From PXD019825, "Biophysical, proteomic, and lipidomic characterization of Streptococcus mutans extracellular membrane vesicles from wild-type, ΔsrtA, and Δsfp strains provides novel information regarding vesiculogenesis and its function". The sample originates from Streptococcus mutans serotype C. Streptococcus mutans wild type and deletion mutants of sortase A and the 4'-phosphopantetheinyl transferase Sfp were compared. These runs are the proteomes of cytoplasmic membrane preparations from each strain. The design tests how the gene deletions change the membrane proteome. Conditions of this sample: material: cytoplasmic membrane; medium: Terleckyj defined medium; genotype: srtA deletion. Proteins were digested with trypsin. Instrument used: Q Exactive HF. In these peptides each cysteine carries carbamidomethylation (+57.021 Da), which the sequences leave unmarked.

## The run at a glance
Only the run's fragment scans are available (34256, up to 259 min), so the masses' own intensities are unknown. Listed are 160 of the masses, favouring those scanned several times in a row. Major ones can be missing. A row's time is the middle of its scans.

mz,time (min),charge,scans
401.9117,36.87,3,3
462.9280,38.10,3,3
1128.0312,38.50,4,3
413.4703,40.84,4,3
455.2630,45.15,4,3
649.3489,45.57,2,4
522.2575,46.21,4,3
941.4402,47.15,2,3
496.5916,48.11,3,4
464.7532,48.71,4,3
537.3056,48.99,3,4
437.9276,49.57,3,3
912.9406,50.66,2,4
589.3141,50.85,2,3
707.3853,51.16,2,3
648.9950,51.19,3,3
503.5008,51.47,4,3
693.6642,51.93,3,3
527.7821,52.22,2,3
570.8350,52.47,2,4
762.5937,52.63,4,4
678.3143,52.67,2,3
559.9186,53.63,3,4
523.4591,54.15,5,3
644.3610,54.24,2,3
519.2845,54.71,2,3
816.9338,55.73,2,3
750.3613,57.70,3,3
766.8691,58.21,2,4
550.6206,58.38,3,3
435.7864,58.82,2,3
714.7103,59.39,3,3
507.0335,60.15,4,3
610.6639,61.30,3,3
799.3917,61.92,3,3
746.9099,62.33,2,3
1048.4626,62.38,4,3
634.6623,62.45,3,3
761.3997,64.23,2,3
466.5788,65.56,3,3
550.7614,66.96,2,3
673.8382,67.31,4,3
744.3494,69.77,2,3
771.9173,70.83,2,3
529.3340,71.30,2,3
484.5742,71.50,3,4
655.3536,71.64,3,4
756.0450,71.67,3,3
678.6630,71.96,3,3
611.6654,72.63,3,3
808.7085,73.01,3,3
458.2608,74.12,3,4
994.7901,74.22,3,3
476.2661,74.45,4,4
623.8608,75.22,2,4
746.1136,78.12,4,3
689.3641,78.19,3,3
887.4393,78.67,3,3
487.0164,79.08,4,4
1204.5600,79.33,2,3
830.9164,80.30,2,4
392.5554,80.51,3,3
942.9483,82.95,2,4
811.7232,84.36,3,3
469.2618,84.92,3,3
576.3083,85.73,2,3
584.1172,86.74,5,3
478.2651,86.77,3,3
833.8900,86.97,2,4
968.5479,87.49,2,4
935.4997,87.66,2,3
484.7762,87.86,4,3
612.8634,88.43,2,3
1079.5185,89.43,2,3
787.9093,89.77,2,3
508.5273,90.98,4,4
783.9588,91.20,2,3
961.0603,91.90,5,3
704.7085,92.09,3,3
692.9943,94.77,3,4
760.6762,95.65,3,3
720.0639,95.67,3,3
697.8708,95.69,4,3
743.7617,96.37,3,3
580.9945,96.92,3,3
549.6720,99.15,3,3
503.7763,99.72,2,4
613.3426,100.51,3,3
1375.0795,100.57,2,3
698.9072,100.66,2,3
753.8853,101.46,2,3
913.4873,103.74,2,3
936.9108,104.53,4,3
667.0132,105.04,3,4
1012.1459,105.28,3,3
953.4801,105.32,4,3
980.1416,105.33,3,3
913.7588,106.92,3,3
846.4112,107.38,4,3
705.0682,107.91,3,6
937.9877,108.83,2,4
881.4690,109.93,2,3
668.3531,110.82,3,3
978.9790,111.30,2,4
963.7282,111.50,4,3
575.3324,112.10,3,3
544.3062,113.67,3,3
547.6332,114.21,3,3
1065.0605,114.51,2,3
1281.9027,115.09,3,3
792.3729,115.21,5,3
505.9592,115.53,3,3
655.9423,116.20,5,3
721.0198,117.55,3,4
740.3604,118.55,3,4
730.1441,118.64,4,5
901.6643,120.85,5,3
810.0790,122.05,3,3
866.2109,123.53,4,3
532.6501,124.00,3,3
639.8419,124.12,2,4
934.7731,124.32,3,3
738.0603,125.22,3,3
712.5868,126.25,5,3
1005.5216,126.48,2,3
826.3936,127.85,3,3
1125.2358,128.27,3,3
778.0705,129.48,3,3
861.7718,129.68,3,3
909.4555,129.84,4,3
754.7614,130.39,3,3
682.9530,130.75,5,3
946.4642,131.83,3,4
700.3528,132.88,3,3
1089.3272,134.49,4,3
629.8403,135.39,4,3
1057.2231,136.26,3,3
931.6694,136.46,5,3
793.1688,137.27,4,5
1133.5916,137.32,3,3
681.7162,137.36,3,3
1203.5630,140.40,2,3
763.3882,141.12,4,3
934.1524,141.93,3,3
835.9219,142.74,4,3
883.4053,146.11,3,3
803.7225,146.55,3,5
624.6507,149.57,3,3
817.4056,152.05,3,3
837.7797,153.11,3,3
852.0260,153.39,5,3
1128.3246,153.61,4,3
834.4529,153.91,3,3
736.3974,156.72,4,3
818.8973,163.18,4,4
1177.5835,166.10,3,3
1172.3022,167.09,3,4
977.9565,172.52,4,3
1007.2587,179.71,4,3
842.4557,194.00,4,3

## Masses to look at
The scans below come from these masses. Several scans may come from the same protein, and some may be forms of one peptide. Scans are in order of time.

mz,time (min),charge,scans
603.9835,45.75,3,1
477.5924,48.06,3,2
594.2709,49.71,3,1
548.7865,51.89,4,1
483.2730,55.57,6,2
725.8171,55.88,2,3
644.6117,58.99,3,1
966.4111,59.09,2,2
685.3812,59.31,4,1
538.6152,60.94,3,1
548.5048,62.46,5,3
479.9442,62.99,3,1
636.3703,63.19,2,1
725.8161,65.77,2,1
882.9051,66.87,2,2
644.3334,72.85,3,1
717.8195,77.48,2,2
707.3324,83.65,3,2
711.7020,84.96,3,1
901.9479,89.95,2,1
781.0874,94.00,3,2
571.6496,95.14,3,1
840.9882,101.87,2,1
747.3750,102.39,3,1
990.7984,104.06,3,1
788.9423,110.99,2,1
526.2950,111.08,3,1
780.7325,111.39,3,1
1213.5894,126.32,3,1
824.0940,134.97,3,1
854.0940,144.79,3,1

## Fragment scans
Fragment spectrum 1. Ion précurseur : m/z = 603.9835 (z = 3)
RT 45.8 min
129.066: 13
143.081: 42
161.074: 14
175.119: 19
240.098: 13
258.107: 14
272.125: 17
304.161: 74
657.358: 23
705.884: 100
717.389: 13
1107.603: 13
Rank 1: AAEQPPEQLSVLKDER, very likely
Fragment matches:
129.066: 13 <n/a>
143.081: 42 <b2>
161.074: 14 <n/a>
175.119: 19 <y1>
240.098: 13 <int. EQ-H2O>
258.107: 14 <int. EQ>
272.125: 17 <b3>
304.161: 74 <y2>
657.358: 23 <y11++>
705.884: 100 <y12++>
717.389: 13 <n/a>
1107.603: 13 <n/a>

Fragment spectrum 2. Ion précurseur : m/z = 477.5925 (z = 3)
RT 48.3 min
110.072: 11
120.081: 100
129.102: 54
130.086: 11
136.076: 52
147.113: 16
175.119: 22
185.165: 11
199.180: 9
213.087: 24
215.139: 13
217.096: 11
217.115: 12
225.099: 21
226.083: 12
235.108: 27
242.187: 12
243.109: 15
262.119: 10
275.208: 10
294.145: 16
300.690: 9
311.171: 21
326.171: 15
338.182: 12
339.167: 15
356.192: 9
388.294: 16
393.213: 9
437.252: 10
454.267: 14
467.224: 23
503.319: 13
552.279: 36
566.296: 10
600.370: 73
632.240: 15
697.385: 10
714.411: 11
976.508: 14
Rank 1: QNIVDFNPDLKK, near certain
Fragment matches:
110.072: 11 <n/a>
120.081: 100 <imm(F)>
129.102: 54 <y1-H2O>
130.086: 11 <y1-NH3>
136.076: 52 <n/a>
147.113: 16 <y1>
175.119: 22 <n/a>
185.165: 11 <n/a>
199.180: 9 <n/a>
213.087: 24 <int. PD>
215.139: 13 <n/a>
217.096: 11 <n/a>
217.115: 12 <n/a>
225.099: 21 <b2-H2O>
226.083: 12 <b2-NH3>
235.108: 27 <n/a>
242.187: 12 <int. LK>
243.109: 15 <b2>
262.119: 10 <int. FN>
275.208: 10 <y2>
294.145: 16 <n/a>
300.690: 9 <y5++>
311.171: 21 <n/a>
326.171: 15 <int. PDL>
338.182: 12 <b3-H2O>
339.167: 15 <b3-NH3>
356.192: 9 <b3>
388.294: 16 <y3>
393.213: 9 <n/a>
437.252: 10 <b4-H2O>
454.267: 14 <int. PDLK>
467.224: 23 <n/a>
503.319: 13 <y4>
552.279: 36 <b5-H2O>
566.296: 10 <n/a>
600.370: 73 <y5>
632.240: 15 <n/a>
697.385: 10 <y6-NH3>
714.411: 11 <y6>
976.508: 14 <y8>

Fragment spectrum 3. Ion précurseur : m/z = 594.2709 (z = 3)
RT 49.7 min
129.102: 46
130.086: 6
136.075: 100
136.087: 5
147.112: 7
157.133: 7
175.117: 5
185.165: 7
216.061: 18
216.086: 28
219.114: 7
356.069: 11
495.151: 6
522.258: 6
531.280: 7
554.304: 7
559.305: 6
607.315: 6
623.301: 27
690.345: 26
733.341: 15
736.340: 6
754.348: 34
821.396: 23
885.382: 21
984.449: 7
Rank 1: AMKETTAYMMTDM(+15.99)LK, very likely
Fragment matches:
129.102: 46 <y1-H2O>
130.086: 6 <y1-NH3>
136.075: 100 <imm(Y)>
136.087: 5 <n/a>
147.112: 7 <y1>
157.133: 7 <n/a>
175.117: 5 <n/a>
185.165: 7 <n/a>
216.061: 18 <n/a>
216.086: 28 <n/a>
219.114: 7 <n/a>
356.069: 11 <n/a>
495.151: 6 <n/a>
522.258: 6 <y4>
531.280: 7 <n/a>
554.304: 7 <n/a>
559.305: 6 <y5-CH4SO>
607.315: 6 <n/a>
623.301: 27 <y5>
690.345: 26 <y6-CH4SO>
733.341: 15 <b7>
736.340: 6 <y6-H2O>
754.348: 34 <y6>
821.396: 23 <n/a>
885.382: 21 <y7>
984.449: 7 <y8-CH4SO>

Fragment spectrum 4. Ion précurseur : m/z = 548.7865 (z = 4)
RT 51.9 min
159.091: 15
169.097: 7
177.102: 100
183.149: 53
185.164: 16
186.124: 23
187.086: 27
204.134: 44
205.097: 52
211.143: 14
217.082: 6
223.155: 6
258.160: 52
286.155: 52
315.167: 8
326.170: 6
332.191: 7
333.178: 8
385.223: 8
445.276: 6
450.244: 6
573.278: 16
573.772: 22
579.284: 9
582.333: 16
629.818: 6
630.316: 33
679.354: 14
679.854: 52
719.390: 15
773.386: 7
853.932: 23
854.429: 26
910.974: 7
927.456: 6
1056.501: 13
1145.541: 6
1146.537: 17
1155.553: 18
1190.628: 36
Rank 1: GFAPIDESGKPFNLHHIGQK, very likely
Fragment matches:
159.091: 15 <n/a>
169.097: 7 <n/a>
177.102: 100 <a2>
183.149: 53 <n/a>
185.164: 16 <n/a>
186.124: 23 <n/a>
187.086: 27 <b2-H2O>
204.134: 44 <n/a>
205.097: 52 <b2>
211.143: 14 <n/a>
217.082: 6 <n/a>
223.155: 6 <n/a>
258.160: 52 <n/a>
286.155: 52 <n/a>
315.167: 8 <y3-NH3>
326.170: 6 <int. PID>
332.191: 7 <y3>
333.178: 8 <n/a>
385.223: 8 <n/a>
445.276: 6 <y4>
450.244: 6 <n/a>
573.278: 16 <n/a>
573.772: 22 <n/a>
579.284: 9 <n/a>
582.333: 16 <y5>
629.818: 6 <n/a>
630.316: 33 <n/a>
679.354: 14 <n/a>
679.854: 52 <n/a>
719.390: 15 <y6>
773.386: 7 <n/a>
853.932: 23 <y15++>
854.429: 26 <y15++ 13C>
910.974: 7 <n/a>
927.456: 6 <n/a>
1056.501: 13 <n/a>
1145.541: 6 <n/a>
1146.537: 17 <n/a>
1155.553: 18 <n/a>
1190.628: 36 <y10>

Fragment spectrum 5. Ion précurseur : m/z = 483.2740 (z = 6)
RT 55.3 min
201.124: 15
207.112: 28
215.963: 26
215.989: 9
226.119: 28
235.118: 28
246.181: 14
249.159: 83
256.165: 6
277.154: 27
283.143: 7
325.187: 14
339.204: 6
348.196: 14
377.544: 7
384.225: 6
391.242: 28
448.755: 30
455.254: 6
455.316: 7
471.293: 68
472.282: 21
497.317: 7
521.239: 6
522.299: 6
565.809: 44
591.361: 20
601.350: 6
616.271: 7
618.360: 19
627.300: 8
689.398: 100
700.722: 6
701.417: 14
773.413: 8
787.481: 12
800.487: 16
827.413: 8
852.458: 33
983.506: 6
Rank 1: ALAAAGLEVTSIRDVTPVPHN(+0.98)GARPPKR, toss-up
Fragment matches:
201.124: 15 <n/a>
207.112: 28 <n/a>
215.963: 26 <n/a>
215.989: 9 <n/a>
226.119: 28 <n/a>
235.118: 28 <n/a>
246.181: 14 <n/a>
249.159: 83 <y4++>
256.165: 6 <b3>
277.154: 27 <n/a>
283.143: 7 <n/a>
325.187: 14 <n/a>
339.204: 6 <n/a>
348.196: 14 <n/a>
377.544: 7 <y10+++>
384.225: 6 <n/a>
391.242: 28 <y7++>
448.755: 30 <y8++>
455.254: 6 <b6>
455.316: 7 <n/a>
471.293: 68 <n/a>
472.282: 21 <n/a>
497.317: 7 <y4>
521.239: 6 <n/a>
522.299: 6 <n/a>
565.809: 44 <y10++>
591.361: 20 <n/a>
601.350: 6 <n/a>
616.271: 7 <n/a>
618.360: 19 <b13-H2O++>
627.300: 8 <n/a>
689.398: 100 <n/a>
700.722: 6 <n/a>
701.417: 14 <n/a>
773.413: 8 <n/a>
787.481: 12 <n/a>
800.487: 16 <n/a>
827.413: 8 <n/a>
852.458: 33 <n/a>
983.506: 6 <n/a>

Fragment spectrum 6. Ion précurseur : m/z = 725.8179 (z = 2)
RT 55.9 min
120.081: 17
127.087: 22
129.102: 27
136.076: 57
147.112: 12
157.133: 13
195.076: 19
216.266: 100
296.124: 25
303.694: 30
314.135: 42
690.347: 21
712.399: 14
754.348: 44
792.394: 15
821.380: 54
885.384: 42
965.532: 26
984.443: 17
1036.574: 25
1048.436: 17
Compared with scan 3, the neutral mass is about 330.17 Da lighter. The peaks in common include scan 3's y1, y6 and y7.
Rank 1: ETTAYMMTDM(+15.99)LK, toss-up / ETTAYMM(+15.99)TDMLK, toss-up
Positional isomers that this scan does not fully resolve.
Fragment matches, assuming the first:
120.081: 17 <n/a>
127.087: 22 <n/a>
129.102: 27 <y1-H2O>
136.076: 57 <imm(Y)>
147.112: 12 <y1>
157.133: 13 <n/a>
195.076: 19 <n/a>
216.266: 100 <n/a>
296.124: 25 <n/a>
303.694: 30 <n/a>
314.135: 42 <b3-H2O>
690.347: 21 <y6-CH4SO>
712.399: 14 <n/a>
754.348: 44 <y6>
792.394: 15 <n/a>
821.380: 54 <n/a>
885.384: 42 <y7>
965.532: 26 <n/a>
984.443: 17 <n/a>
1036.574: 25 <n/a>
1048.436: 17 <y8>

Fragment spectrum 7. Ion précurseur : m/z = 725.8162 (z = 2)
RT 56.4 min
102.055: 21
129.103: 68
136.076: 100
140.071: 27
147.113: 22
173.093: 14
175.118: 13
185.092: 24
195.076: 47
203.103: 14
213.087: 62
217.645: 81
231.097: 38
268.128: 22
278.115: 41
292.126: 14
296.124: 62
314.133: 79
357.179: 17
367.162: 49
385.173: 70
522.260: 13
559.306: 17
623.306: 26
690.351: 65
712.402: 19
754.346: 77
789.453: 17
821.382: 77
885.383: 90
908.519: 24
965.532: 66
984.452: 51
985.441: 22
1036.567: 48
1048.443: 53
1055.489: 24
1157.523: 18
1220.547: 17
Against scan 3, this peptide measures about 330.17 Da lighter. The peaks in common include scan 3's y1, y4, y5, y6 and y7.
Rank 1: ETTAYMMTDM(+15.99)LK, near certain
Fragment matches:
102.055: 21 <a1>
129.103: 68 <y1-H2O>
136.076: 100 <imm(Y)>
140.071: 27 <n/a>
147.113: 22 <y1>
173.093: 14 <int. TA>
175.118: 13 <n/a>
185.092: 24 <n/a>
195.076: 47 <n/a>
203.103: 14 <a2>
213.087: 62 <b2-H2O>
217.645: 81 <n/a>
231.097: 38 <b2>
268.128: 22 <n/a>
278.115: 41 <n/a>
292.126: 14 <n/a>
296.124: 62 <n/a>
314.133: 79 <b3-H2O>
357.179: 17 <n/a>
367.162: 49 <n/a>
385.173: 70 <b4-H2O>
522.260: 13 <y4>
559.306: 17 <y5-CH4SO>
623.306: 26 <y5>
690.351: 65 <y6-CH4SO>
712.402: 19 <n/a>
754.346: 77 <y6>
789.453: 17 <n/a>
821.382: 77 <n/a>
885.383: 90 <y7>
908.519: 24 <n/a>
965.532: 66 <n/a>
984.452: 51 <y8-CH4SO>
985.441: 22 <n/a>
1036.567: 48 <n/a>
1048.443: 53 <y8>
1055.489: 24 <y9-CH4SO>
1157.523: 18 <n/a>
1220.547: 17 <y10>

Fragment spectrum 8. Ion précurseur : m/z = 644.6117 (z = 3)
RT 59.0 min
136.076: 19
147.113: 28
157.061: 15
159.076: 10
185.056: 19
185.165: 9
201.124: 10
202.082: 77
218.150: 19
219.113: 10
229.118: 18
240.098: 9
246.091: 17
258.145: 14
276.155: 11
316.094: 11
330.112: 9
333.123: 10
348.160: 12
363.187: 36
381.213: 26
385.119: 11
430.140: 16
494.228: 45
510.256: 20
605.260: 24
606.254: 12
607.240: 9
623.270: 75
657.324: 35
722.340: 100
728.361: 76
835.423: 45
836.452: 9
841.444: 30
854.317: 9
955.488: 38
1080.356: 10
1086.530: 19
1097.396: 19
Rank 1: TGTSNYDDNELVEMSEK, near certain
Fragment matches:
136.076: 19 <imm(Y)>
147.113: 28 <y1>
157.061: 15 <n/a>
159.076: 10 <b2>
185.056: 19 <n/a>
185.165: 9 <n/a>
201.124: 10 <int. VE-CO>
202.082: 77 <n/a>
218.150: 19 <n/a>
219.113: 10 <n/a>
229.118: 18 <int. VE>
240.098: 9 <n/a>
246.091: 17 <n/a>
258.145: 14 <y2-H2O>
276.155: 11 <y2>
316.094: 11 <n/a>
330.112: 9 <n/a>
333.123: 10 <n/a>
348.160: 12 <n/a>
363.187: 36 <y3>
381.213: 26 <n/a>
385.119: 11 <n/a>
430.140: 16 <n/a>
494.228: 45 <y4>
510.256: 20 <n/a>
605.260: 24 <y5-H2O>
606.254: 12 <b6-H2O>
607.240: 9 <b6-NH3>
623.270: 75 <y5>
657.324: 35 <n/a>
722.340: 100 <y6>
728.361: 76 <n/a>
835.423: 45 <y7>
836.452: 9 <n/a>
841.444: 30 <n/a>
854.317: 9 <b8>
955.488: 38 <n/a>
1080.356: 10 <n/a>
1086.530: 19 <n/a>
1097.396: 19 <b10>
Further peaks fit a co-eluting peptide: SNMNIAFEYAK, 2+, precursor 644.30. Ions: 202.082 -> b2 | 218.150 -> y2 | 333.123 -> b3 | 381.213 -> y3 | 510.256 -> y4 | 657.324 -> y5 | 728.361 -> y6 | 841.444 -> y7 | 955.488 -> y8 | 1086.530 -> y9

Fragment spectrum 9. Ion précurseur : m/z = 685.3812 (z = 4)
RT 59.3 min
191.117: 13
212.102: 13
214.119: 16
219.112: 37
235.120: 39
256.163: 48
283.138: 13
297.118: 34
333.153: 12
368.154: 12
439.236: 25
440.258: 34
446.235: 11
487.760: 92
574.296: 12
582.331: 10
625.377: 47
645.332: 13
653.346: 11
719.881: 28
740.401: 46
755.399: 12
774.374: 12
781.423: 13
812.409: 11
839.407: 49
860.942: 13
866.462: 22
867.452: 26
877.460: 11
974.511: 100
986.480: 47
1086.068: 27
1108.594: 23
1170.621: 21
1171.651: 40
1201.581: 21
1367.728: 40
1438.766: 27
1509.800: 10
Rank 1: ALAAAGLEVTSIRDVTPVPHN(+0.98)GARPPK, very likely
Fragment matches:
191.117: 13 <n/a>
212.102: 13 <n/a>
214.119: 16 <int. AAA>
219.112: 37 <n/a>
235.120: 39 <n/a>
256.163: 48 <b3>
283.138: 13 <n/a>
297.118: 34 <n/a>
333.153: 12 <n/a>
368.154: 12 <n/a>
439.236: 25 <y8++>
440.258: 34 <n/a>
446.235: 11 <n/a>
487.760: 92 <y9++>
574.296: 12 <n/a>
582.331: 10 <n/a>
625.377: 47 <y6>
645.332: 13 <n/a>
653.346: 11 <n/a>
719.881: 28 <n/a>
740.401: 46 <y7>
755.399: 12 <n/a>
774.374: 12 <n/a>
781.423: 13 <n/a>
812.409: 11 <n/a>
839.407: 49 <n/a>
860.942: 13 <n/a>
866.462: 22 <n/a>
867.452: 26 <n/a>
877.460: 11 <y8>
974.511: 100 <y9>
986.480: 47 <n/a>
1086.068: 27 <b22++>
1108.594: 23 <n/a>
1170.621: 21 <y11>
1171.651: 40 <n/a>
1201.581: 21 <n/a>
1367.728: 40 <n/a>
1438.766: 27 <n/a>
1509.800: 10 <n/a>

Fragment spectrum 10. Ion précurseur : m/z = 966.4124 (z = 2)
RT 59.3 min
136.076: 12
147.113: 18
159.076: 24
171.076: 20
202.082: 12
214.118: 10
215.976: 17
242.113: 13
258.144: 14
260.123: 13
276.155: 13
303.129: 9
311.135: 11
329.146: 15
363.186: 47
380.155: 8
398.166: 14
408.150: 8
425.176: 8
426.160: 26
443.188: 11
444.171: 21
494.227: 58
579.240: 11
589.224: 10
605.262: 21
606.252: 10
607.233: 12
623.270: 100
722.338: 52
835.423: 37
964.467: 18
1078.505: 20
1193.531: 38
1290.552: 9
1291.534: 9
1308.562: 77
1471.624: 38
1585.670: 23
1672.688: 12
The same neutral mass as scan 8, at another charge and at about the same time. Shared peaks include scan 8's b2, y1, y2, y3, y4, y5, y6 and y7.
Rank 1: TGTSNYDDNELVEMSEK, near certain
Fragment matches:
136.076: 12 <imm(Y)>
147.113: 18 <y1>
159.076: 24 <b2>
171.076: 20 <n/a>
202.082: 12 <int. SN>
214.118: 10 <n/a>
215.976: 17 <n/a>
242.113: 13 <b3-H2O>
258.144: 14 <y2-H2O>
260.123: 13 <b3>
276.155: 13 <y2>
303.129: 9 <int. TSN>
311.135: 11 <n/a>
329.146: 15 <b4-H2O>
363.186: 47 <y3>
380.155: 8 <n/a>
398.166: 14 <n/a>
408.150: 8 <n/a>
425.176: 8 <n/a>
426.160: 26 <n/a>
443.188: 11 <b5-H2O>
444.171: 21 <b5-NH3>
494.227: 58 <y4>
579.240: 11 <n/a>
589.224: 10 <n/a>
605.262: 21 <y5-H2O>
606.252: 10 <b6-H2O>
607.233: 12 <b6-NH3>
623.270: 100 <y5>
722.338: 52 <y6>
835.423: 37 <y7>
964.467: 18 <y8>
1078.505: 20 <y9>
1193.531: 38 <y10>
1290.552: 9 <y11-H2O>
1291.534: 9 <b12-H2O>
1308.562: 77 <y11>
1471.624: 38 <y12>
1585.670: 23 <y13>
1672.688: 12 <y14>

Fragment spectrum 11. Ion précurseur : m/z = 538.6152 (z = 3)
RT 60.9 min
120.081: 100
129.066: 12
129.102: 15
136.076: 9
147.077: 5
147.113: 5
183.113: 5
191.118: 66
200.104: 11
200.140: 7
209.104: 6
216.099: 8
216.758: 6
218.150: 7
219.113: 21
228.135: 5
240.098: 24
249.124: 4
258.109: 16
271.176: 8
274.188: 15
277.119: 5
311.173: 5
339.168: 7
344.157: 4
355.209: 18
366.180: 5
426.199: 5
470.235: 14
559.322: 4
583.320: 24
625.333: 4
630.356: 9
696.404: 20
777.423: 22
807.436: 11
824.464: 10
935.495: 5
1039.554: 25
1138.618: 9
Rank 1: AFEQVSQQLLDHAK, near certain
Fragment matches:
120.081: 100 <imm(F)>
129.066: 12 <n/a>
129.102: 15 <y1-H2O>
136.076: 9 <n/a>
147.077: 5 <n/a>
147.113: 5 <y1>
183.113: 5 <n/a>
191.118: 66 <a2>
200.104: 11 <n/a>
200.140: 7 <y2-H2O>
209.104: 6 <int. HA>
216.099: 8 <int. SQ>
216.758: 6 <n/a>
218.150: 7 <y2>
219.113: 21 <b2>
228.135: 5 <int. QV>
240.098: 24 <int. EQ-H2O>
249.124: 4 <int. FE-CO>
258.109: 16 <int. EQ>
271.176: 8 <n/a>
274.188: 15 <n/a>
277.119: 5 <int. FE>
311.173: 5 <n/a>
339.168: 7 <n/a>
344.157: 4 <int. SQQ>
355.209: 18 <y3>
366.180: 5 <int. LDH>
426.199: 5 <n/a>
470.235: 14 <y4>
559.322: 4 <n/a>
583.320: 24 <y5>
625.333: 4 <y11-NH3++>
630.356: 9 <n/a>
696.404: 20 <y6>
777.423: 22 <n/a>
807.436: 11 <y7-NH3>
824.464: 10 <y7>
935.495: 5 <y8-NH3>
1039.554: 25 <y9>
1138.618: 9 <y10>
Further peaks fit a co-eluting peptide: AAGVFAIGDVR, 2+, precursor 538.30. Ions: 200.104 -> b3 | 274.188 -> y2 | 559.322 -> y5 | 630.356 -> y6 | 777.423 -> y7

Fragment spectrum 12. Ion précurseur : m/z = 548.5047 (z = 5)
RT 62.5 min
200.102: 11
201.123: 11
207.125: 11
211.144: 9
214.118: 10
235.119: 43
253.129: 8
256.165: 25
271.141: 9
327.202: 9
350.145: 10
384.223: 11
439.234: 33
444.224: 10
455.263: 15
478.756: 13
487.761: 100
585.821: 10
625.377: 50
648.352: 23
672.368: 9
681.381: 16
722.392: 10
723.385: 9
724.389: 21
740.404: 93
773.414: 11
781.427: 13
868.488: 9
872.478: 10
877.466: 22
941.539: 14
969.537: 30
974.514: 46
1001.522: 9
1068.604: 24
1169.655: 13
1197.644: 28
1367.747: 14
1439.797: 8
Same neutral mass as scan 9, at another charge, but 3 min later. Shared peaks include that scan's b3, y6, y7, y8, y8++, y9 and y9++.
Rank 1: ALAAAGLEVTSIRDVTPVPHN(+0.98)GARPPK, very likely
Fragment matches:
200.102: 11 <int. AAG>
201.123: 11 <int. VT>
207.125: 11 <int. PH-CO>
211.144: 9 <n/a>
214.118: 10 <int. AAA>
235.119: 43 <int. PH>
253.129: 8 <n/a>
256.165: 25 <b3>
271.141: 9 <int. AAAG>
327.202: 9 <b4>
350.145: 10 <int. PHN(+0.98)>
384.223: 11 <n/a>
439.234: 33 <y8++>
444.224: 10 <n/a>
455.263: 15 <b6>
478.756: 13 <n/a>
487.761: 100 <y9++>
585.821: 10 <y11++>
625.377: 50 <y6>
648.352: 23 <y18+++>
672.368: 9 <n/a>
681.381: 16 <y19+++>
722.392: 10 <n/a>
723.385: 9 <n/a>
724.389: 21 <b22+++>
740.404: 93 <y7>
773.414: 11 <n/a>
781.427: 13 <n/a>
868.488: 9 <n/a>
872.478: 10 <n/a>
877.466: 22 <y8>
941.539: 14 <n/a>
969.537: 30 <n/a>
974.514: 46 <y9>
1001.522: 9 <n/a>
1068.604: 24 <n/a>
1169.655: 13 <n/a>
1197.644: 28 <y23-H2O++>
1367.747: 14 <n/a>
1439.797: 8 <n/a>

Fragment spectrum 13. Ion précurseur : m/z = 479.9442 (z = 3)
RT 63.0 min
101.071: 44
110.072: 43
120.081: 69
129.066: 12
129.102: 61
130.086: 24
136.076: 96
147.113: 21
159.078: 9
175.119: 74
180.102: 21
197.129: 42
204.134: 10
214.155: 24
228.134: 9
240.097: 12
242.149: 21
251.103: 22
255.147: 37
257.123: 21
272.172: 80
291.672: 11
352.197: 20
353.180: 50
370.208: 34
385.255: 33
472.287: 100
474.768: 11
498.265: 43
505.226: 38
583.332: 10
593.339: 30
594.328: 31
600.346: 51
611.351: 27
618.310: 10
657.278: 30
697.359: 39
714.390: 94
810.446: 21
Rank 1: QIQQILNQSIPR, near certain
Fragment matches:
101.071: 44 <a1>
110.072: 43 <n/a>
120.081: 69 <n/a>
129.066: 12 <n/a>
129.102: 61 <n/a>
130.086: 24 <n/a>
136.076: 96 <n/a>
147.113: 21 <n/a>
159.078: 9 <n/a>
175.119: 74 <y1>
180.102: 21 <n/a>
197.129: 42 <n/a>
204.134: 10 <n/a>
214.155: 24 <a2>
228.134: 9 <y4-NH3++>
240.097: 12 <n/a>
242.149: 21 <b2>
251.103: 22 <n/a>
255.147: 37 <y2-NH3>
257.123: 21 <int. QQ>
272.172: 80 <y2>
291.672: 11 <y5-H2O++>
352.197: 20 <b3-H2O>
353.180: 50 <b3-NH3>
370.208: 34 <b3>
385.255: 33 <y3>
472.287: 100 <y4>
474.768: 11 <n/a>
498.265: 43 <b4>
505.226: 38 <n/a>
583.332: 10 <n/a>
593.339: 30 <b5-H2O>
594.328: 31 <b5-NH3>
600.346: 51 <y5>
611.351: 27 <b5>
618.310: 10 <n/a>
657.278: 30 <n/a>
697.359: 39 <y6-NH3>
714.390: 94 <y6>
810.446: 21 <y7-NH3>

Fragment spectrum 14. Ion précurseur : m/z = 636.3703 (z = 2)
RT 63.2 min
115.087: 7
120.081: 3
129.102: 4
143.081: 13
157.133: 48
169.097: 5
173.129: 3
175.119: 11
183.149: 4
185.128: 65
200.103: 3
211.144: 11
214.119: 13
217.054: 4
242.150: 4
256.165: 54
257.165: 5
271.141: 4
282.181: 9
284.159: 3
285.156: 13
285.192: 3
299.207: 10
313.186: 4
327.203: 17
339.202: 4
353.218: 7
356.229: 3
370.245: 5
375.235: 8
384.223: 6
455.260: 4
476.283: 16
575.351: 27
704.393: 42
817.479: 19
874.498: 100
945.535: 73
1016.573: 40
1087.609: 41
Against scan 12, this peptide measures about 1466.76 Da lighter. Shared peaks include scan 12's b3, b4 and b6.
Rank 1: ALAAAGLEVTSIR, near certain
Fragment matches:
115.087: 7 <int. AA-CO>
120.081: 3 <n/a>
129.102: 4 <n/a>
143.081: 13 <int. AA>
157.133: 48 <a2>
169.097: 5 <n/a>
173.129: 3 <n/a>
175.119: 11 <y1>
183.149: 4 <n/a>
185.128: 65 <b2>
200.103: 3 <int. AAG>
211.144: 11 <n/a>
214.119: 13 <int. AAA>
217.054: 4 <n/a>
242.150: 4 <int. AGL>
256.165: 54 <b3>
257.165: 5 <n/a>
271.141: 4 <int. AAAG>
282.181: 9 <n/a>
284.159: 3 <n/a>
285.156: 13 <n/a>
285.192: 3 <n/a>
299.207: 10 <a4>
313.186: 4 <int. AAGL>
327.203: 17 <b4>
339.202: 4 <n/a>
353.218: 7 <n/a>
356.229: 3 <n/a>
370.245: 5 <n/a>
375.235: 8 <y3>
384.223: 6 <n/a>
455.260: 4 <b6>
476.283: 16 <y4>
575.351: 27 <y5>
704.393: 42 <y6>
817.479: 19 <y7>
874.498: 100 <y8>
945.535: 73 <y9>
1016.573: 40 <y10>
1087.609: 41 <y11>

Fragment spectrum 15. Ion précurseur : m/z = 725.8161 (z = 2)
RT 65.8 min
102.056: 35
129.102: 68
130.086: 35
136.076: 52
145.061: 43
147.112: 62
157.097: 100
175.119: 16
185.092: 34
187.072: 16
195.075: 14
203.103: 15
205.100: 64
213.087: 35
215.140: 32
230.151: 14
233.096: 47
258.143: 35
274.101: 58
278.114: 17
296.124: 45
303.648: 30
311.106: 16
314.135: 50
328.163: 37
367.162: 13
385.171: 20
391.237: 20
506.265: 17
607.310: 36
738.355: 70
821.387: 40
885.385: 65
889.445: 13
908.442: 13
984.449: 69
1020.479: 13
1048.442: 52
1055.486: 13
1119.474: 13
The same precursor as scan 7, but 9 min later. A modification may sit on another residue here, which would move the fragments between the two sites. Recurring here: scan 7's y1, y7 and y8.
Rank 1: ETTAYM(+15.99)MTDMLK, very likely
Fragment matches:
102.056: 35 <a1>
129.102: 68 <y1-H2O>
130.086: 35 <y1-NH3>
136.076: 52 <imm(Y)>
145.061: 43 <n/a>
147.112: 62 <y1>
157.097: 100 <n/a>
175.119: 16 <n/a>
185.092: 34 <n/a>
187.072: 16 <n/a>
195.075: 14 <n/a>
203.103: 15 <a2>
205.100: 64 <int. MT-CO>
213.087: 35 <b2-H2O>
215.140: 32 <n/a>
230.151: 14 <n/a>
233.096: 47 <int. MT>
258.143: 35 <n/a>
274.101: 58 <n/a>
278.114: 17 <n/a>
296.124: 45 <n/a>
303.648: 30 <n/a>
311.106: 16 <int. YM(+15.99)>
314.135: 50 <b3-H2O>
328.163: 37 <n/a>
367.162: 13 <n/a>
385.171: 20 <b4-H2O>
391.237: 20 <y3>
506.265: 17 <y4>
607.310: 36 <y5>
738.355: 70 <y6>
821.387: 40 <y7-CH4SO>
885.385: 65 <y7>
889.445: 13 <n/a>
908.442: 13 <n/a>
984.449: 69 <y8-CH4SO>
1020.479: 13 <n/a>
1048.442: 52 <y8>
1055.486: 13 <y9-CH4SO>
1119.474: 13 <y9>

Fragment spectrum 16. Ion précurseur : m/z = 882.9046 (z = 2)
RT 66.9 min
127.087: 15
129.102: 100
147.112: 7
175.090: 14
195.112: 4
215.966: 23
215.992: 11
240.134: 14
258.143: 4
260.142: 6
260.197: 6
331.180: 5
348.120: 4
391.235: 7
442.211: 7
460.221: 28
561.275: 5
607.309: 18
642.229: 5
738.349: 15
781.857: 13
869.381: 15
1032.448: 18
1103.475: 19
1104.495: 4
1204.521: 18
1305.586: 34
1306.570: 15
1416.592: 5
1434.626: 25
Compared with scan 3, this peptide measures about 16.00 Da lighter. Recurring here: scan 3's y1. Shifted by that mass: scan 3's y5 to 607.309, y6 to 738.349, y7 to 869.381.
Rank 1: AMKETTAYMMTDMLK, near certain
Fragment matches:
127.087: 15 <n/a>
129.102: 100 <y1-H2O>
147.112: 7 <y1>
175.090: 14 <a2>
195.112: 4 <n/a>
215.966: 23 <n/a>
215.992: 11 <n/a>
240.134: 14 <int. KE-H2O>
258.143: 4 <int. KE>
260.142: 6 <int. MK>
260.197: 6 <y2>
331.180: 5 <b3>
348.120: 4 <int. MTD>
391.235: 7 <y3>
442.211: 7 <b4-H2O>
460.221: 28 <b4>
561.275: 5 <b5>
607.309: 18 <y5>
642.229: 5 <n/a>
738.349: 15 <y6>
781.857: 13 <y13++>
869.381: 15 <y7>
1032.448: 18 <y8>
1103.475: 19 <y9>
1104.495: 4 <n/a>
1204.521: 18 <y10>
1305.586: 34 <y11>
1306.570: 15 <n/a>
1416.592: 5 <n/a>
1434.626: 25 <y12>

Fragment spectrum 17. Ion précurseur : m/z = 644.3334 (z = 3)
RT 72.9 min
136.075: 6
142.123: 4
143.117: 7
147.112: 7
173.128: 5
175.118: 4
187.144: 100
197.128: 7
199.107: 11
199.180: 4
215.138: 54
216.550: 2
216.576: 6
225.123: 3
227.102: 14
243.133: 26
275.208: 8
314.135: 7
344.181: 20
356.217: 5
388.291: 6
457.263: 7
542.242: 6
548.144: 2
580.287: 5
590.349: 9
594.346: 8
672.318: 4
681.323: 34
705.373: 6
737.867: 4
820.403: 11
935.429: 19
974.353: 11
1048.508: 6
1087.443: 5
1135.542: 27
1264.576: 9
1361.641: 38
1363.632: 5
Rank 1: TLEIIPESLDDDSDIKK, near certain
Fragment matches:
136.075: 6 <n/a>
142.123: 4 <n/a>
143.117: 7 <n/a>
147.112: 7 <y1>
173.128: 5 <n/a>
175.118: 4 <n/a>
187.144: 100 <a2>
197.128: 7 <b2-H2O>
199.107: 11 <int. PE-CO>
199.180: 4 <n/a>
215.138: 54 <b2>
216.550: 2 <n/a>
216.576: 6 <n/a>
225.123: 3 <int. LE-H2O>
227.102: 14 <int. PE>
243.133: 26 <int. LE>
275.208: 8 <y2>
314.135: 7 <int. PES>
344.181: 20 <b3>
356.217: 5 <int. LEI>
388.291: 6 <y3>
457.263: 7 <b4>
542.242: 6 <int. PESLD>
548.144: 2 <n/a>
580.287: 5 <n/a>
590.349: 9 <y5>
594.346: 8 <n/a>
672.318: 4 <y12-H2O++>
681.323: 34 <y12++>
705.373: 6 <y6>
737.867: 4 <y13++>
820.403: 11 <y7>
935.429: 19 <y8>
974.353: 11 <n/a>
1048.508: 6 <y9>
1087.443: 5 <n/a>
1135.542: 27 <y10>
1264.576: 9 <y11>
1361.641: 38 <y12>
1363.632: 5 <n/a>

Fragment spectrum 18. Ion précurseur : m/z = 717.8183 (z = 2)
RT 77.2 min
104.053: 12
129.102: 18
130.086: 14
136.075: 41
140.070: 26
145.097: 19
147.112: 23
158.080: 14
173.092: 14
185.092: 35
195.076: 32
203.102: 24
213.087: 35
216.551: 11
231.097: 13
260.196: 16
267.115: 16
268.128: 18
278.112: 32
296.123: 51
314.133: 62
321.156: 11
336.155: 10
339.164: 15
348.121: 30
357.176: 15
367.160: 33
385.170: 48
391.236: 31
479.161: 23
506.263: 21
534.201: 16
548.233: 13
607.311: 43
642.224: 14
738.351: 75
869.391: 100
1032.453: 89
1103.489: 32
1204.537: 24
Relative to scan 15, the neutral mass is about 16.00 Da lighter. Recurring here: scan 15's y1, y3, y4, y5 and y6. Moved by the same mass: scan 15's y7 to 869.391, y8 to 1032.453, y9 to 1103.489.
Rank 1: ETTAYMMTDMLK, near certain
Fragment matches:
104.053: 12 <imm(M)>
129.102: 18 <y1-H2O>
130.086: 14 <y1-NH3>
136.075: 41 <imm(Y)>
140.070: 26 <n/a>
145.097: 19 <int. TA-CO>
147.112: 23 <y1>
158.080: 14 <n/a>
173.092: 14 <int. TA>
185.092: 35 <n/a>
195.076: 32 <n/a>
203.102: 24 <a2>
213.087: 35 <b2-H2O>
216.551: 11 <n/a>
231.097: 13 <b2>
260.196: 16 <y2>
267.115: 16 <n/a>
268.128: 18 <n/a>
278.112: 32 <n/a>
296.123: 51 <n/a>
314.133: 62 <b3-H2O>
321.156: 11 <n/a>
336.155: 10 <int. TAY>
339.164: 15 <n/a>
348.121: 30 <int. MTD>
357.176: 15 <n/a>
367.160: 33 <n/a>
385.170: 48 <b4-H2O>
391.236: 31 <y3>
479.161: 23 <int. MMTD>
506.263: 21 <y4>
534.201: 16 <n/a>
548.233: 13 <b5-H2O>
607.311: 43 <y5>
642.224: 14 <n/a>
738.351: 75 <y6>
869.391: 100 <y7>
1032.453: 89 <y8>
1103.489: 32 <y9>
1204.537: 24 <y10>

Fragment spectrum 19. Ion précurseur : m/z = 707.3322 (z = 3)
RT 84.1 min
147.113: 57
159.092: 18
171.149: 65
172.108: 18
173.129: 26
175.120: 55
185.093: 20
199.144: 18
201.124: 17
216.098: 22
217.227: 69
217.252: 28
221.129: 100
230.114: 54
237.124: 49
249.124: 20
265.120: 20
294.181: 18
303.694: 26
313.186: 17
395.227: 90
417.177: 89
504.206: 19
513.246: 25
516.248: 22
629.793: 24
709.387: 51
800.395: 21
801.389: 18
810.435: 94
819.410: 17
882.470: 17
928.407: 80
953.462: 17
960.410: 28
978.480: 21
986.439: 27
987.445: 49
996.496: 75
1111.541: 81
Rank 1: no peptide assigned

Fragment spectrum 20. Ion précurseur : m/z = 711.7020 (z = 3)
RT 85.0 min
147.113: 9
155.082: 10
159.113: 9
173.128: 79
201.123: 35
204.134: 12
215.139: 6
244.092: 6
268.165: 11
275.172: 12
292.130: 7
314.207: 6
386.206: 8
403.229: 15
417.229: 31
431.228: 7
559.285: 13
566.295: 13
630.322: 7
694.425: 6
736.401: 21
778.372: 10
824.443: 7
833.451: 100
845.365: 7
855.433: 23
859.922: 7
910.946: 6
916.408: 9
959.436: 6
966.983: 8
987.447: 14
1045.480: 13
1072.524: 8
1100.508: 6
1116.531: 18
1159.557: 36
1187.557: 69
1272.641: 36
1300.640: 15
Rank 1: TVLTYGTGTEAAIPGLYQAGK and a sodium ion in place of a proton (+21.982 Da), position not fixed by the fragments, very likely
Fragment matches:
147.113: 9 <y1>
155.082: 10 <int. PG>
159.113: 9 <n/a>
173.128: 79 <a2>
201.123: 35 <b2>
204.134: 12 <y2>
215.139: 6 <int. LT>
244.092: 6 <n/a>
268.165: 11 <int. IPG>
275.172: 12 <y3>
292.130: 7 <int. YQ>
314.207: 6 <b3>
386.206: 8 <y4-NH3>
403.229: 15 <y4>
417.229: 31 <y8++>
431.228: 7 <int. PGLY>
559.285: 13 <int. PGLYQ>
566.295: 13 <y5>
630.322: 7 <int. PGLYQA>
694.425: 6 <n/a>
736.401: 21 <n/a>
778.372: 10 <n/a>
824.443: 7 <n/a>
833.451: 100 <y8>
845.365: 7 <n/a>
855.433: 23 <n/a>
859.922: 7 <y17++>
910.946: 6 <n/a>
916.408: 9 <n/a>
959.436: 6 <n/a>
966.983: 8 <y19++>
987.447: 14 <n/a>
1045.480: 13 <b10>
1072.524: 8 <n/a>
1100.508: 6 <n/a>
1116.531: 18 <n/a>
1159.557: 36 <a12>
1187.557: 69 <b12>
1272.641: 36 <a13>
1300.640: 15 <b13>

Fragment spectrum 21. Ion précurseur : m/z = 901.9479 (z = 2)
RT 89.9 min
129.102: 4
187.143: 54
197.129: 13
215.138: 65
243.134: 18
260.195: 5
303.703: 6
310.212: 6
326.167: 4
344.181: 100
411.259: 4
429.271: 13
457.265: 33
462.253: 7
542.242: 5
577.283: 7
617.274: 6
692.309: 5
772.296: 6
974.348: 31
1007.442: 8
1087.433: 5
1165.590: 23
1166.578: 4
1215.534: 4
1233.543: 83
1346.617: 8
Against scan 17, this peptide measures about 128.10 Da lighter. Recurring here: that scan's b2, b3 and b4. Shifted by that mass: scan 17's y3 to 260.195 (y2 here), y5 to 462.253 (y4 here), y6 to 577.283 (y5 here), y7 to 692.309 (y6 here), y10 to 1007.442 (y9 here).
Rank 1: TLEIIPESLDDDSDIK, near certain
Fragment matches:
129.102: 4 <y1-H2O>
187.143: 54 <a2>
197.129: 13 <b2-H2O>
215.138: 65 <b2>
243.134: 18 <int. LE>
260.195: 5 <y2>
303.703: 6 <n/a>
310.212: 6 <n/a>
326.167: 4 <b3-H2O>
344.181: 100 <b3>
411.259: 4 <n/a>
429.271: 13 <a4>
457.265: 33 <b4>
462.253: 7 <y4>
542.242: 5 <int. PESLD>
577.283: 7 <y5>
617.274: 6 <y11++>
692.309: 5 <y6>
772.296: 6 <n/a>
974.348: 31 <n/a>
1007.442: 8 <y9>
1087.433: 5 <n/a>
1165.590: 23 <n/a>
1166.578: 4 <n/a>
1215.534: 4 <y11-H2O>
1233.543: 83 <y11>
1346.617: 8 <y12>

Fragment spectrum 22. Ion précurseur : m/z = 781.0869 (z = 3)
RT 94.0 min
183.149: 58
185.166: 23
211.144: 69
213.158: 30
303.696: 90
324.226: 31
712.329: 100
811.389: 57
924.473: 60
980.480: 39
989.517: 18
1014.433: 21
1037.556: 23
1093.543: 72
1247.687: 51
Rank 1: FKQSSDSSLIPLIIVGNYSSGK via the M+1 peak, very likely
Fragment matches:
183.149: 58 <int. IP-CO>
185.166: 23 <int. IV-CO>
211.144: 69 <int. IP>
213.158: 30 <int. IV>
303.696: 90 <n/a>
324.226: 31 <int. LIP>
712.329: 100 <y7>
811.389: 57 <y8>
924.473: 60 <y9>
980.480: 39 <n/a>
989.517: 18 <n/a>
1014.433: 21 <n/a>
1037.556: 23 <y10>
1093.543: 72 <b10>
1247.687: 51 <y12>

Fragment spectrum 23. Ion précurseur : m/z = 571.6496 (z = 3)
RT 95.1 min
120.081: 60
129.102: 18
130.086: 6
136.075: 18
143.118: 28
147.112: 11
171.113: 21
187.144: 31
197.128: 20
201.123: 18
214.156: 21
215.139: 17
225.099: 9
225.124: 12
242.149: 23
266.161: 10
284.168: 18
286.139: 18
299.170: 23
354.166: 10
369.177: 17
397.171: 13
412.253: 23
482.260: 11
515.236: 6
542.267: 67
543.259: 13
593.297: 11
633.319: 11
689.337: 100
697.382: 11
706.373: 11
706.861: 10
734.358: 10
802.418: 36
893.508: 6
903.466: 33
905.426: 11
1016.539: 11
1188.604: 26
Rank 1: LGIQIGDLTLFGNSHK, near certain
Fragment matches:
120.081: 60 <imm(F)>
129.102: 18 <y1-H2O>
130.086: 6 <y1-NH3>
136.075: 18 <n/a>
143.118: 28 <a2>
147.112: 11 <y1>
171.113: 21 <b2>
187.144: 31 <int. LT-CO>
197.128: 20 <int. LT-H2O>
201.123: 18 <n/a>
214.156: 21 <int. IQ-CO>
215.139: 17 <int. LT>
225.099: 9 <int. SH>
225.124: 12 <n/a>
242.149: 23 <int. IQ>
266.161: 10 <y2-H2O>
284.168: 18 <y2>
286.139: 18 <int. IGD>
299.170: 23 <int. GIQ>
354.166: 10 <n/a>
369.177: 17 <n/a>
397.171: 13 <n/a>
412.253: 23 <b4>
482.260: 11 <n/a>
515.236: 6 <n/a>
542.267: 67 <y5>
543.259: 13 <n/a>
593.297: 11 <n/a>
633.319: 11 <n/a>
689.337: 100 <y6>
697.382: 11 <b7>
706.373: 11 <y13-H2O++>
706.861: 10 <y13-NH3++>
734.358: 10 <n/a>
802.418: 36 <y7>
893.508: 6 <b9-H2O>
903.466: 33 <y8>
905.426: 11 <n/a>
1016.539: 11 <y9>
1188.604: 26 <y11>

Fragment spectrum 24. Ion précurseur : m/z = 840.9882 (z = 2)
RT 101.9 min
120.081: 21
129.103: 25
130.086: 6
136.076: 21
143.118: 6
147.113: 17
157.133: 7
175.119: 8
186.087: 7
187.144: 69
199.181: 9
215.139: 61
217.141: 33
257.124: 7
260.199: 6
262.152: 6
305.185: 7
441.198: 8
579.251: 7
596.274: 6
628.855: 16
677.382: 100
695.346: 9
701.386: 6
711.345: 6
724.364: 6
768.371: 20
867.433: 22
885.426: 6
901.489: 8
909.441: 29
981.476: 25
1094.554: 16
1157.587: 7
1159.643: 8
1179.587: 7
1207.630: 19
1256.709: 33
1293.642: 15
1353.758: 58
Rank 1: TILPPMTNQVVNLIK, very likely
Fragment matches:
120.081: 21 <n/a>
129.103: 25 <y1-H2O>
130.086: 6 <y1-NH3>
136.076: 21 <n/a>
143.118: 6 <n/a>
147.113: 17 <y1>
157.133: 7 <n/a>
175.119: 8 <n/a>
186.087: 7 <n/a>
187.144: 69 <a2>
199.181: 9 <n/a>
215.139: 61 <b2>
217.141: 33 <n/a>
257.124: 7 <n/a>
260.199: 6 <y2>
262.152: 6 <n/a>
305.185: 7 <n/a>
441.198: 8 <n/a>
579.251: 7 <n/a>
596.274: 6 <n/a>
628.855: 16 <y11++>
677.382: 100 <y12++>
695.346: 9 <n/a>
701.386: 6 <n/a>
711.345: 6 <n/a>
724.364: 6 <n/a>
768.371: 20 <n/a>
867.433: 22 <n/a>
885.426: 6 <n/a>
901.489: 8 <n/a>
909.441: 29 <n/a>
981.476: 25 <n/a>
1094.554: 16 <n/a>
1157.587: 7 <n/a>
1159.643: 8 <y10>
1179.587: 7 <n/a>
1207.630: 19 <n/a>
1256.709: 33 <y11>
1293.642: 15 <n/a>
1353.758: 58 <y12>

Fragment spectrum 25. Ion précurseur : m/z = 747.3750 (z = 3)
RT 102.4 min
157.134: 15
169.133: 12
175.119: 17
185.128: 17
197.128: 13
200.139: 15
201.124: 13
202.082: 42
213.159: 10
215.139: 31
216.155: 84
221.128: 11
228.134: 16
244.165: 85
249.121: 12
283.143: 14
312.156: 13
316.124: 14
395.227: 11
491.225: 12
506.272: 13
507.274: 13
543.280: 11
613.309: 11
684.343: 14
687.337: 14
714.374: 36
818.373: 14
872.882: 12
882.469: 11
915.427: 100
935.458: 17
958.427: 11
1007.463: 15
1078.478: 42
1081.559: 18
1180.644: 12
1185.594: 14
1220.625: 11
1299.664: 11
Rank 1: no peptide assigned

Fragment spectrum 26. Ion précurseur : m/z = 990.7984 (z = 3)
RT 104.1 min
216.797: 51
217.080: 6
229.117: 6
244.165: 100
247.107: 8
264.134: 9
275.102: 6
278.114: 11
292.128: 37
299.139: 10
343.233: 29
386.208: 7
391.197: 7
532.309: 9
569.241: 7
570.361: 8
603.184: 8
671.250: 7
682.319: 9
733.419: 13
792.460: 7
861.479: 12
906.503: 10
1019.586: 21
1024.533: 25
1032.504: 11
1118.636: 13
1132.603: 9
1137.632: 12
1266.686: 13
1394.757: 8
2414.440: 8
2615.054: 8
Rank 1: SLNEFNNSQSEYYQELYQYNIVPK, very likely
Fragment matches:
216.797: 51 <n/a>
217.080: 6 <int. SE>
229.117: 6 <n/a>
244.165: 100 <y2>
247.107: 8 <n/a>
264.134: 9 <int. YQ-CO>
275.102: 6 <n/a>
278.114: 11 <int. YN>
292.128: 37 <int. YQ>
299.139: 10 <n/a>
343.233: 29 <y3>
386.208: 7 <n/a>
391.197: 7 <int. YNI>
532.309: 9 <n/a>
569.241: 7 <n/a>
570.361: 8 <y5>
603.184: 8 <n/a>
671.250: 7 <n/a>
682.319: 9 <n/a>
733.419: 13 <y6>
792.460: 7 <n/a>
861.479: 12 <y7>
906.503: 10 <n/a>
1019.586: 21 <n/a>
1024.533: 25 <y8>
1032.504: 11 <n/a>
1118.636: 13 <n/a>
1132.603: 9 <n/a>
1137.632: 12 <y9>
1266.686: 13 <y10>
1394.757: 8 <y11>
2414.440: 8 <n/a>
2615.054: 8 <n/a>

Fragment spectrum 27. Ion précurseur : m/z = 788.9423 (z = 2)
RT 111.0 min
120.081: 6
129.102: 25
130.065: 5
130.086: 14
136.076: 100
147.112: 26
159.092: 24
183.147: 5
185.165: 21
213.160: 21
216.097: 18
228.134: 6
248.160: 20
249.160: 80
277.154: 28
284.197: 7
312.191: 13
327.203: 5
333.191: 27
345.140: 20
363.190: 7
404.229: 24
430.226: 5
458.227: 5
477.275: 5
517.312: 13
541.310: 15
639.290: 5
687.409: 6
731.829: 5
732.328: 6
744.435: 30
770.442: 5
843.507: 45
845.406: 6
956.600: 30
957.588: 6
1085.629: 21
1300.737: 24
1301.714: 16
Rank 1: IYSQEIVNLLAWK, near certain
Fragment matches:
120.081: 6 <n/a>
129.102: 25 <y1-H2O>
130.065: 5 <n/a>
130.086: 14 <y1-NH3>
136.076: 100 <imm(Y)>
147.112: 26 <y1>
159.092: 24 <imm(W)>
183.147: 5 <n/a>
185.165: 21 <int. IV-CO>
213.160: 21 <int. IV>
216.097: 18 <int. SQ>
228.134: 6 <int. NL>
248.160: 20 <n/a>
249.160: 80 <a2>
277.154: 28 <b2>
284.197: 7 <n/a>
312.191: 13 <n/a>
327.203: 5 <int. IVN>
333.191: 27 <y2>
345.140: 20 <int. SQE>
363.190: 7 <n/a>
404.229: 24 <y3>
430.226: 5 <n/a>
458.227: 5 <int. SQEI>
477.275: 5 <n/a>
517.312: 13 <y4>
541.310: 15 <n/a>
639.290: 5 <n/a>
687.409: 6 <n/a>
731.829: 5 <n/a>
732.328: 6 <n/a>
744.435: 30 <y6>
770.442: 5 <n/a>
843.507: 45 <y7>
845.406: 6 <n/a>
956.600: 30 <n/a>
957.588: 6 <n/a>
1085.629: 21 <y9>
1300.737: 24 <n/a>
1301.714: 16 <n/a>

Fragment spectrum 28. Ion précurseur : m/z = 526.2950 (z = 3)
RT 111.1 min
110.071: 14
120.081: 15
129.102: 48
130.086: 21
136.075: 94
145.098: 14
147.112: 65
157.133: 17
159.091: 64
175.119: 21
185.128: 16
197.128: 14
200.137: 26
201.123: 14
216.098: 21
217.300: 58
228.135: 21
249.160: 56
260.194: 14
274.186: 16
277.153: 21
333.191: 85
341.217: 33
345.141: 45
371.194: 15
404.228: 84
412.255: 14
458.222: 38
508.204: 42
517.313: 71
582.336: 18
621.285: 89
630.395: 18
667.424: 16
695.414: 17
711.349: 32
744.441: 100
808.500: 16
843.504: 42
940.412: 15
The same neutral mass as scan 27, at another charge and at about the same time. Recurring here: scan 27's b2, y1, y2, y3, y4, y6 and y7.
Rank 1: IYSQEIVNLLAWK, near certain
Fragment matches:
110.071: 14 <n/a>
120.081: 15 <n/a>
129.102: 48 <y1-H2O>
130.086: 21 <y1-NH3>
136.075: 94 <imm(Y)>
145.098: 14 <n/a>
147.112: 65 <y1>
157.133: 17 <int. LA-CO>
159.091: 64 <imm(W)>
175.119: 21 <n/a>
185.128: 16 <int. LA>
197.128: 14 <n/a>
200.137: 26 <int. NL-CO>
201.123: 14 <n/a>
216.098: 21 <int. SQ>
217.300: 58 <n/a>
228.135: 21 <int. NL>
249.160: 56 <a2>
260.194: 14 <n/a>
274.186: 16 <n/a>
277.153: 21 <b2>
333.191: 85 <y2>
341.217: 33 <int. NLL>
345.141: 45 <int. SQE>
371.194: 15 <n/a>
404.228: 84 <y3>
412.255: 14 <int. NLLA>
458.222: 38 <int. SQEI>
508.204: 42 <int. YSQE>
517.313: 71 <y4>
582.336: 18 <n/a>
621.285: 89 <b5>
630.395: 18 <y5>
667.424: 16 <n/a>
695.414: 17 <n/a>
711.349: 32 <n/a>
744.441: 100 <y6>
808.500: 16 <n/a>
843.504: 42 <y7>
940.412: 15 <n/a>

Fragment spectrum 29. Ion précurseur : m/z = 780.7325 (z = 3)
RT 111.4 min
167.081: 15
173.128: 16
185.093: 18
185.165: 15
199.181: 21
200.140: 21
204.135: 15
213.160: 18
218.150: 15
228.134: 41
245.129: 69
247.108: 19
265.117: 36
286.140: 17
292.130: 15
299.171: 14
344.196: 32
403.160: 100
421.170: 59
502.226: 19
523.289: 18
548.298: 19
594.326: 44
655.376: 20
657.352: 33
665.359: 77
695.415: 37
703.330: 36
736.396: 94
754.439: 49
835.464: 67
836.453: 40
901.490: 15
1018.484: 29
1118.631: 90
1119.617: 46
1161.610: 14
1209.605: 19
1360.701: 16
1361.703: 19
Rank 1: EYQVPFVTEEPSVVAAASFAAK, very likely
Fragment matches:
167.081: 15 <int. PS-H2O>
173.128: 16 <n/a>
185.093: 18 <int. PS>
185.165: 15 <n/a>
199.181: 21 <n/a>
200.140: 21 <y2-H2O>
204.135: 15 <n/a>
213.160: 18 <n/a>
218.150: 15 <y2>
228.134: 41 <int. QV>
245.129: 69 <int. PF>
247.108: 19 <n/a>
265.117: 36 <a2>
286.140: 17 <n/a>
292.130: 15 <int. YQ>
299.171: 14 <n/a>
344.196: 32 <int. VPF>
403.160: 100 <b3-H2O>
421.170: 59 <b3>
502.226: 19 <b4-H2O>
523.289: 18 <y5>
548.298: 19 <n/a>
594.326: 44 <y6>
655.376: 20 <n/a>
657.352: 33 <n/a>
665.359: 77 <y7>
695.415: 37 <n/a>
703.330: 36 <int. PFVTEE>
736.396: 94 <y8>
754.439: 49 <n/a>
835.464: 67 <y9>
836.453: 40 <n/a>
901.490: 15 <n/a>
1018.484: 29 <n/a>
1118.631: 90 <y12>
1119.617: 46 <n/a>
1161.610: 14 <n/a>
1209.605: 19 <n/a>
1360.701: 16 <n/a>
1361.703: 19 <n/a>

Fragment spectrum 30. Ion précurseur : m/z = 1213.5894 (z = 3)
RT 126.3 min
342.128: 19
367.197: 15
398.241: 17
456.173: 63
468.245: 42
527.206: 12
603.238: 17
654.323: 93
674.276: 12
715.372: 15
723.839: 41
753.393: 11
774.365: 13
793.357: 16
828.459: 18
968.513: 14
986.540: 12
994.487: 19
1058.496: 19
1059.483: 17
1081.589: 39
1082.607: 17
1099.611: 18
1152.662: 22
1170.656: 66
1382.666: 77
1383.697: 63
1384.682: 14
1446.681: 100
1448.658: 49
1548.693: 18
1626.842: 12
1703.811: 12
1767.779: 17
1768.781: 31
Rank 1: LGINPYGLGTIAPDENFVGYTPQYSM(+15.99)AVWTGYK, very likely
Fragment matches:
342.128: 19 <int. PDE>
367.197: 15 <y3>
398.241: 17 <b4>
456.173: 63 <int. PDEN>
468.245: 42 <y4>
527.206: 12 <n/a>
603.238: 17 <int. PDENF>
654.323: 93 <y5>
674.276: 12 <n/a>
715.372: 15 <b7>
723.839: 41 <y12++>
753.393: 11 <y6>
774.365: 13 <y13++>
793.357: 16 <n/a>
828.459: 18 <b8>
968.513: 14 <b10-H2O>
986.540: 12 <b10>
994.487: 19 <n/a>
1058.496: 19 <y9>
1059.483: 17 <n/a>
1081.589: 39 <b11-H2O>
1082.607: 17 <n/a>
1099.611: 18 <b11>
1152.662: 22 <n/a>
1170.656: 66 <b12>
1382.666: 77 <y12-CH4SO>
1383.697: 63 <n/a>
1384.682: 14 <n/a>
1446.681: 100 <y12>
1448.658: 49 <n/a>
1548.693: 18 <n/a>
1626.842: 12 <n/a>
1703.811: 12 <y15-CH4SO>
1767.779: 17 <y15>
1768.781: 31 <y15 13C>

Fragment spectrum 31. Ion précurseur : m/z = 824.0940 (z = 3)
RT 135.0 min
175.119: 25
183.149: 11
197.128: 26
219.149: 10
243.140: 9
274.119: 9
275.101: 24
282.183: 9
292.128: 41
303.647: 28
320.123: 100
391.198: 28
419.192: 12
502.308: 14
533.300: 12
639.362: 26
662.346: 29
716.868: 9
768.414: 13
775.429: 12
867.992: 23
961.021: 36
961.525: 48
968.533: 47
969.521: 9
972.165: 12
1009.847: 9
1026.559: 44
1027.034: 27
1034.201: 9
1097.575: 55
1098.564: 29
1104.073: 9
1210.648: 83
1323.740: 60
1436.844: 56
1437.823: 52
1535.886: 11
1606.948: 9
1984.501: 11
Rank 1: unknown

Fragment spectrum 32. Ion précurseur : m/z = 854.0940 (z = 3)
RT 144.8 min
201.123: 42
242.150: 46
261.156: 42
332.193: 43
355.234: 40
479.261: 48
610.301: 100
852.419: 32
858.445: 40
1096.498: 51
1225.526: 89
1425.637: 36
Rank 1: QLIYVNSGLFSIEDEIEMFANK, very likely
Fragment matches:
201.123: 42 <int. SI>
242.150: 46 <b2>
261.156: 42 <y2>
332.193: 43 <y3>
355.234: 40 <b3>
479.261: 48 <y4>
610.301: 100 <y5>
852.419: 32 <n/a>
858.445: 40 <n/a>
1096.498: 51 <y9>
1225.526: 89 <n/a>
1425.637: 36 <n/a>

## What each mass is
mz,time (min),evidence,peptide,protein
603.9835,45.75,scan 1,AAEQPPEQLSVLKDER,LHH domain-containing protein (Q8DV32)
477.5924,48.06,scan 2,QNIVDFNPDLKK,Dynamin N-terminal domain-containing protein (Q8DV34)
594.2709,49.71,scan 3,AMKETTAYMMTDM(+15.99)LK,pbp1a
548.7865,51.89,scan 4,GFAPIDESGKPFNLHHIGQK,LHH domain-containing protein (Q8DV32)
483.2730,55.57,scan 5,ALAAAGLEVTSIRDVTPVPHN(+0.98)GARPPKR (uncertain),"rpsK, if the peptide is right"
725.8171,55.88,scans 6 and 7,ETTAYMMTDM(+15.99)LK,pbp1a
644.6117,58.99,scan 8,TGTSNYDDNELVEMSEK,pbp1a
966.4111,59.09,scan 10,TGTSNYDDNELVEMSEK,pbp1a
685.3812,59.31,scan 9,ALAAAGLEVTSIRDVTPVPHN(+0.98)GARPPK,rpsK
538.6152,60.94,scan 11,AFEQVSQQLLDHAK,Dynamin N-terminal domain-containing protein (Q8DV34)
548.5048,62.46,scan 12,ALAAAGLEVTSIRDVTPVPHN(+0.98)GARPPK,rpsK
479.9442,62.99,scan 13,QIQQILNQSIPR,Dynamin N-terminal domain-containing protein (Q8DV34)
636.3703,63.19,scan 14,ALAAAGLEVTSIR,rpsK
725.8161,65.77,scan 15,ETTAYM(+15.99)MTDMLK,pbp1a
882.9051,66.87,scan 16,AMKETTAYMMTDMLK,pbp1a
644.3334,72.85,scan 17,TLEIIPESLDDDSDIKK,Dynamin N-terminal domain-containing protein (Q8DV34)
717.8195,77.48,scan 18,ETTAYMMTDMLK,pbp1a
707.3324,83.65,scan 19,unassigned,-
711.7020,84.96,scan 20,TVLTYGTGTEAAIPGLYQAGK with a sodium ion in place of a proton (+21.982 Da) (unlocalised),pbp1a
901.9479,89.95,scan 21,TLEIIPESLDDDSDIK,Dynamin N-terminal domain-containing protein (Q8DV34)
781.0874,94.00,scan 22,FKQSSDSSLIPLIIVGNYSSGK via the M+1 peak,Dynamin N-terminal domain-containing protein (Q8DV34)
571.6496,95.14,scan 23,LGIQIGDLTLFGNSHK,Dynamin N-terminal domain-containing protein (Q8DV34)
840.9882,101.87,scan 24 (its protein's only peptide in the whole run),TILPPMTNQVVNLIK,Amino acid ABC transporter permease (A0AAX1K3L1) (rests on one peptide)
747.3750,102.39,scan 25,unassigned,-
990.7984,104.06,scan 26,SLNEFNNSQSEYYQELYQYNIVPK,Dynamin N-terminal domain-containing protein (Q8DV34)
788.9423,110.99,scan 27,IYSQEIVNLLAWK,Dynamin N-terminal domain-containing protein (Q8DV34)
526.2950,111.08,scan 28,IYSQEIVNLLAWK,Dynamin N-terminal domain-containing protein (Q8DV34)
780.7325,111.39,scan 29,EYQVPFVTEEPSVVAAASFAAK,3-hydroxy-3-methylglutaryl coenzyme A reductase (A0AAX1K533)
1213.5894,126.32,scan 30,LGINPYGLGTIAPDENFVGYTPQYSM(+15.99)AVWTGYK,pbp1a
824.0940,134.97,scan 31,unassigned,-
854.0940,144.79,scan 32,QLIYVNSGLFSIEDEIEMFANK,Dynamin N-terminal domain-containing protein (Q8DV34)

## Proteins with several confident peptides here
- Scans 1 and 4: 2 peptides of LHH domain-containing protein (SMU_684, Q8DV32). These scans cover residues 93-108 and 155-174 of its 229 residues.
- Scans 2, 11, 13, 17, 21, 22, 23, 26, 27, 28 and 32: 10 peptides of Dynamin N-terminal domain-containing protein (SMU_682, Q8DV34). These scans cover residues 123-161, 375-386, 422-445, 461-482, 650-663, 741-756, 802-813 and 837-849 of its 852 residues.
- Scans 3, 6, 7, 8, 10, 15, 16, 18, 20 and 30: 5 peptides of Penicillin-binding protein PBP1A (pbp1a, A0AAX1K0V0). These scans cover residues 552-637 of its 743 residues.
- Scans 9, 12 and 14: 2 peptides of Small ribosomal subunit protein uS11 (rpsK, P59378). These scans cover residues 97-123 of its 127 residues. Scan 5 may belong here too.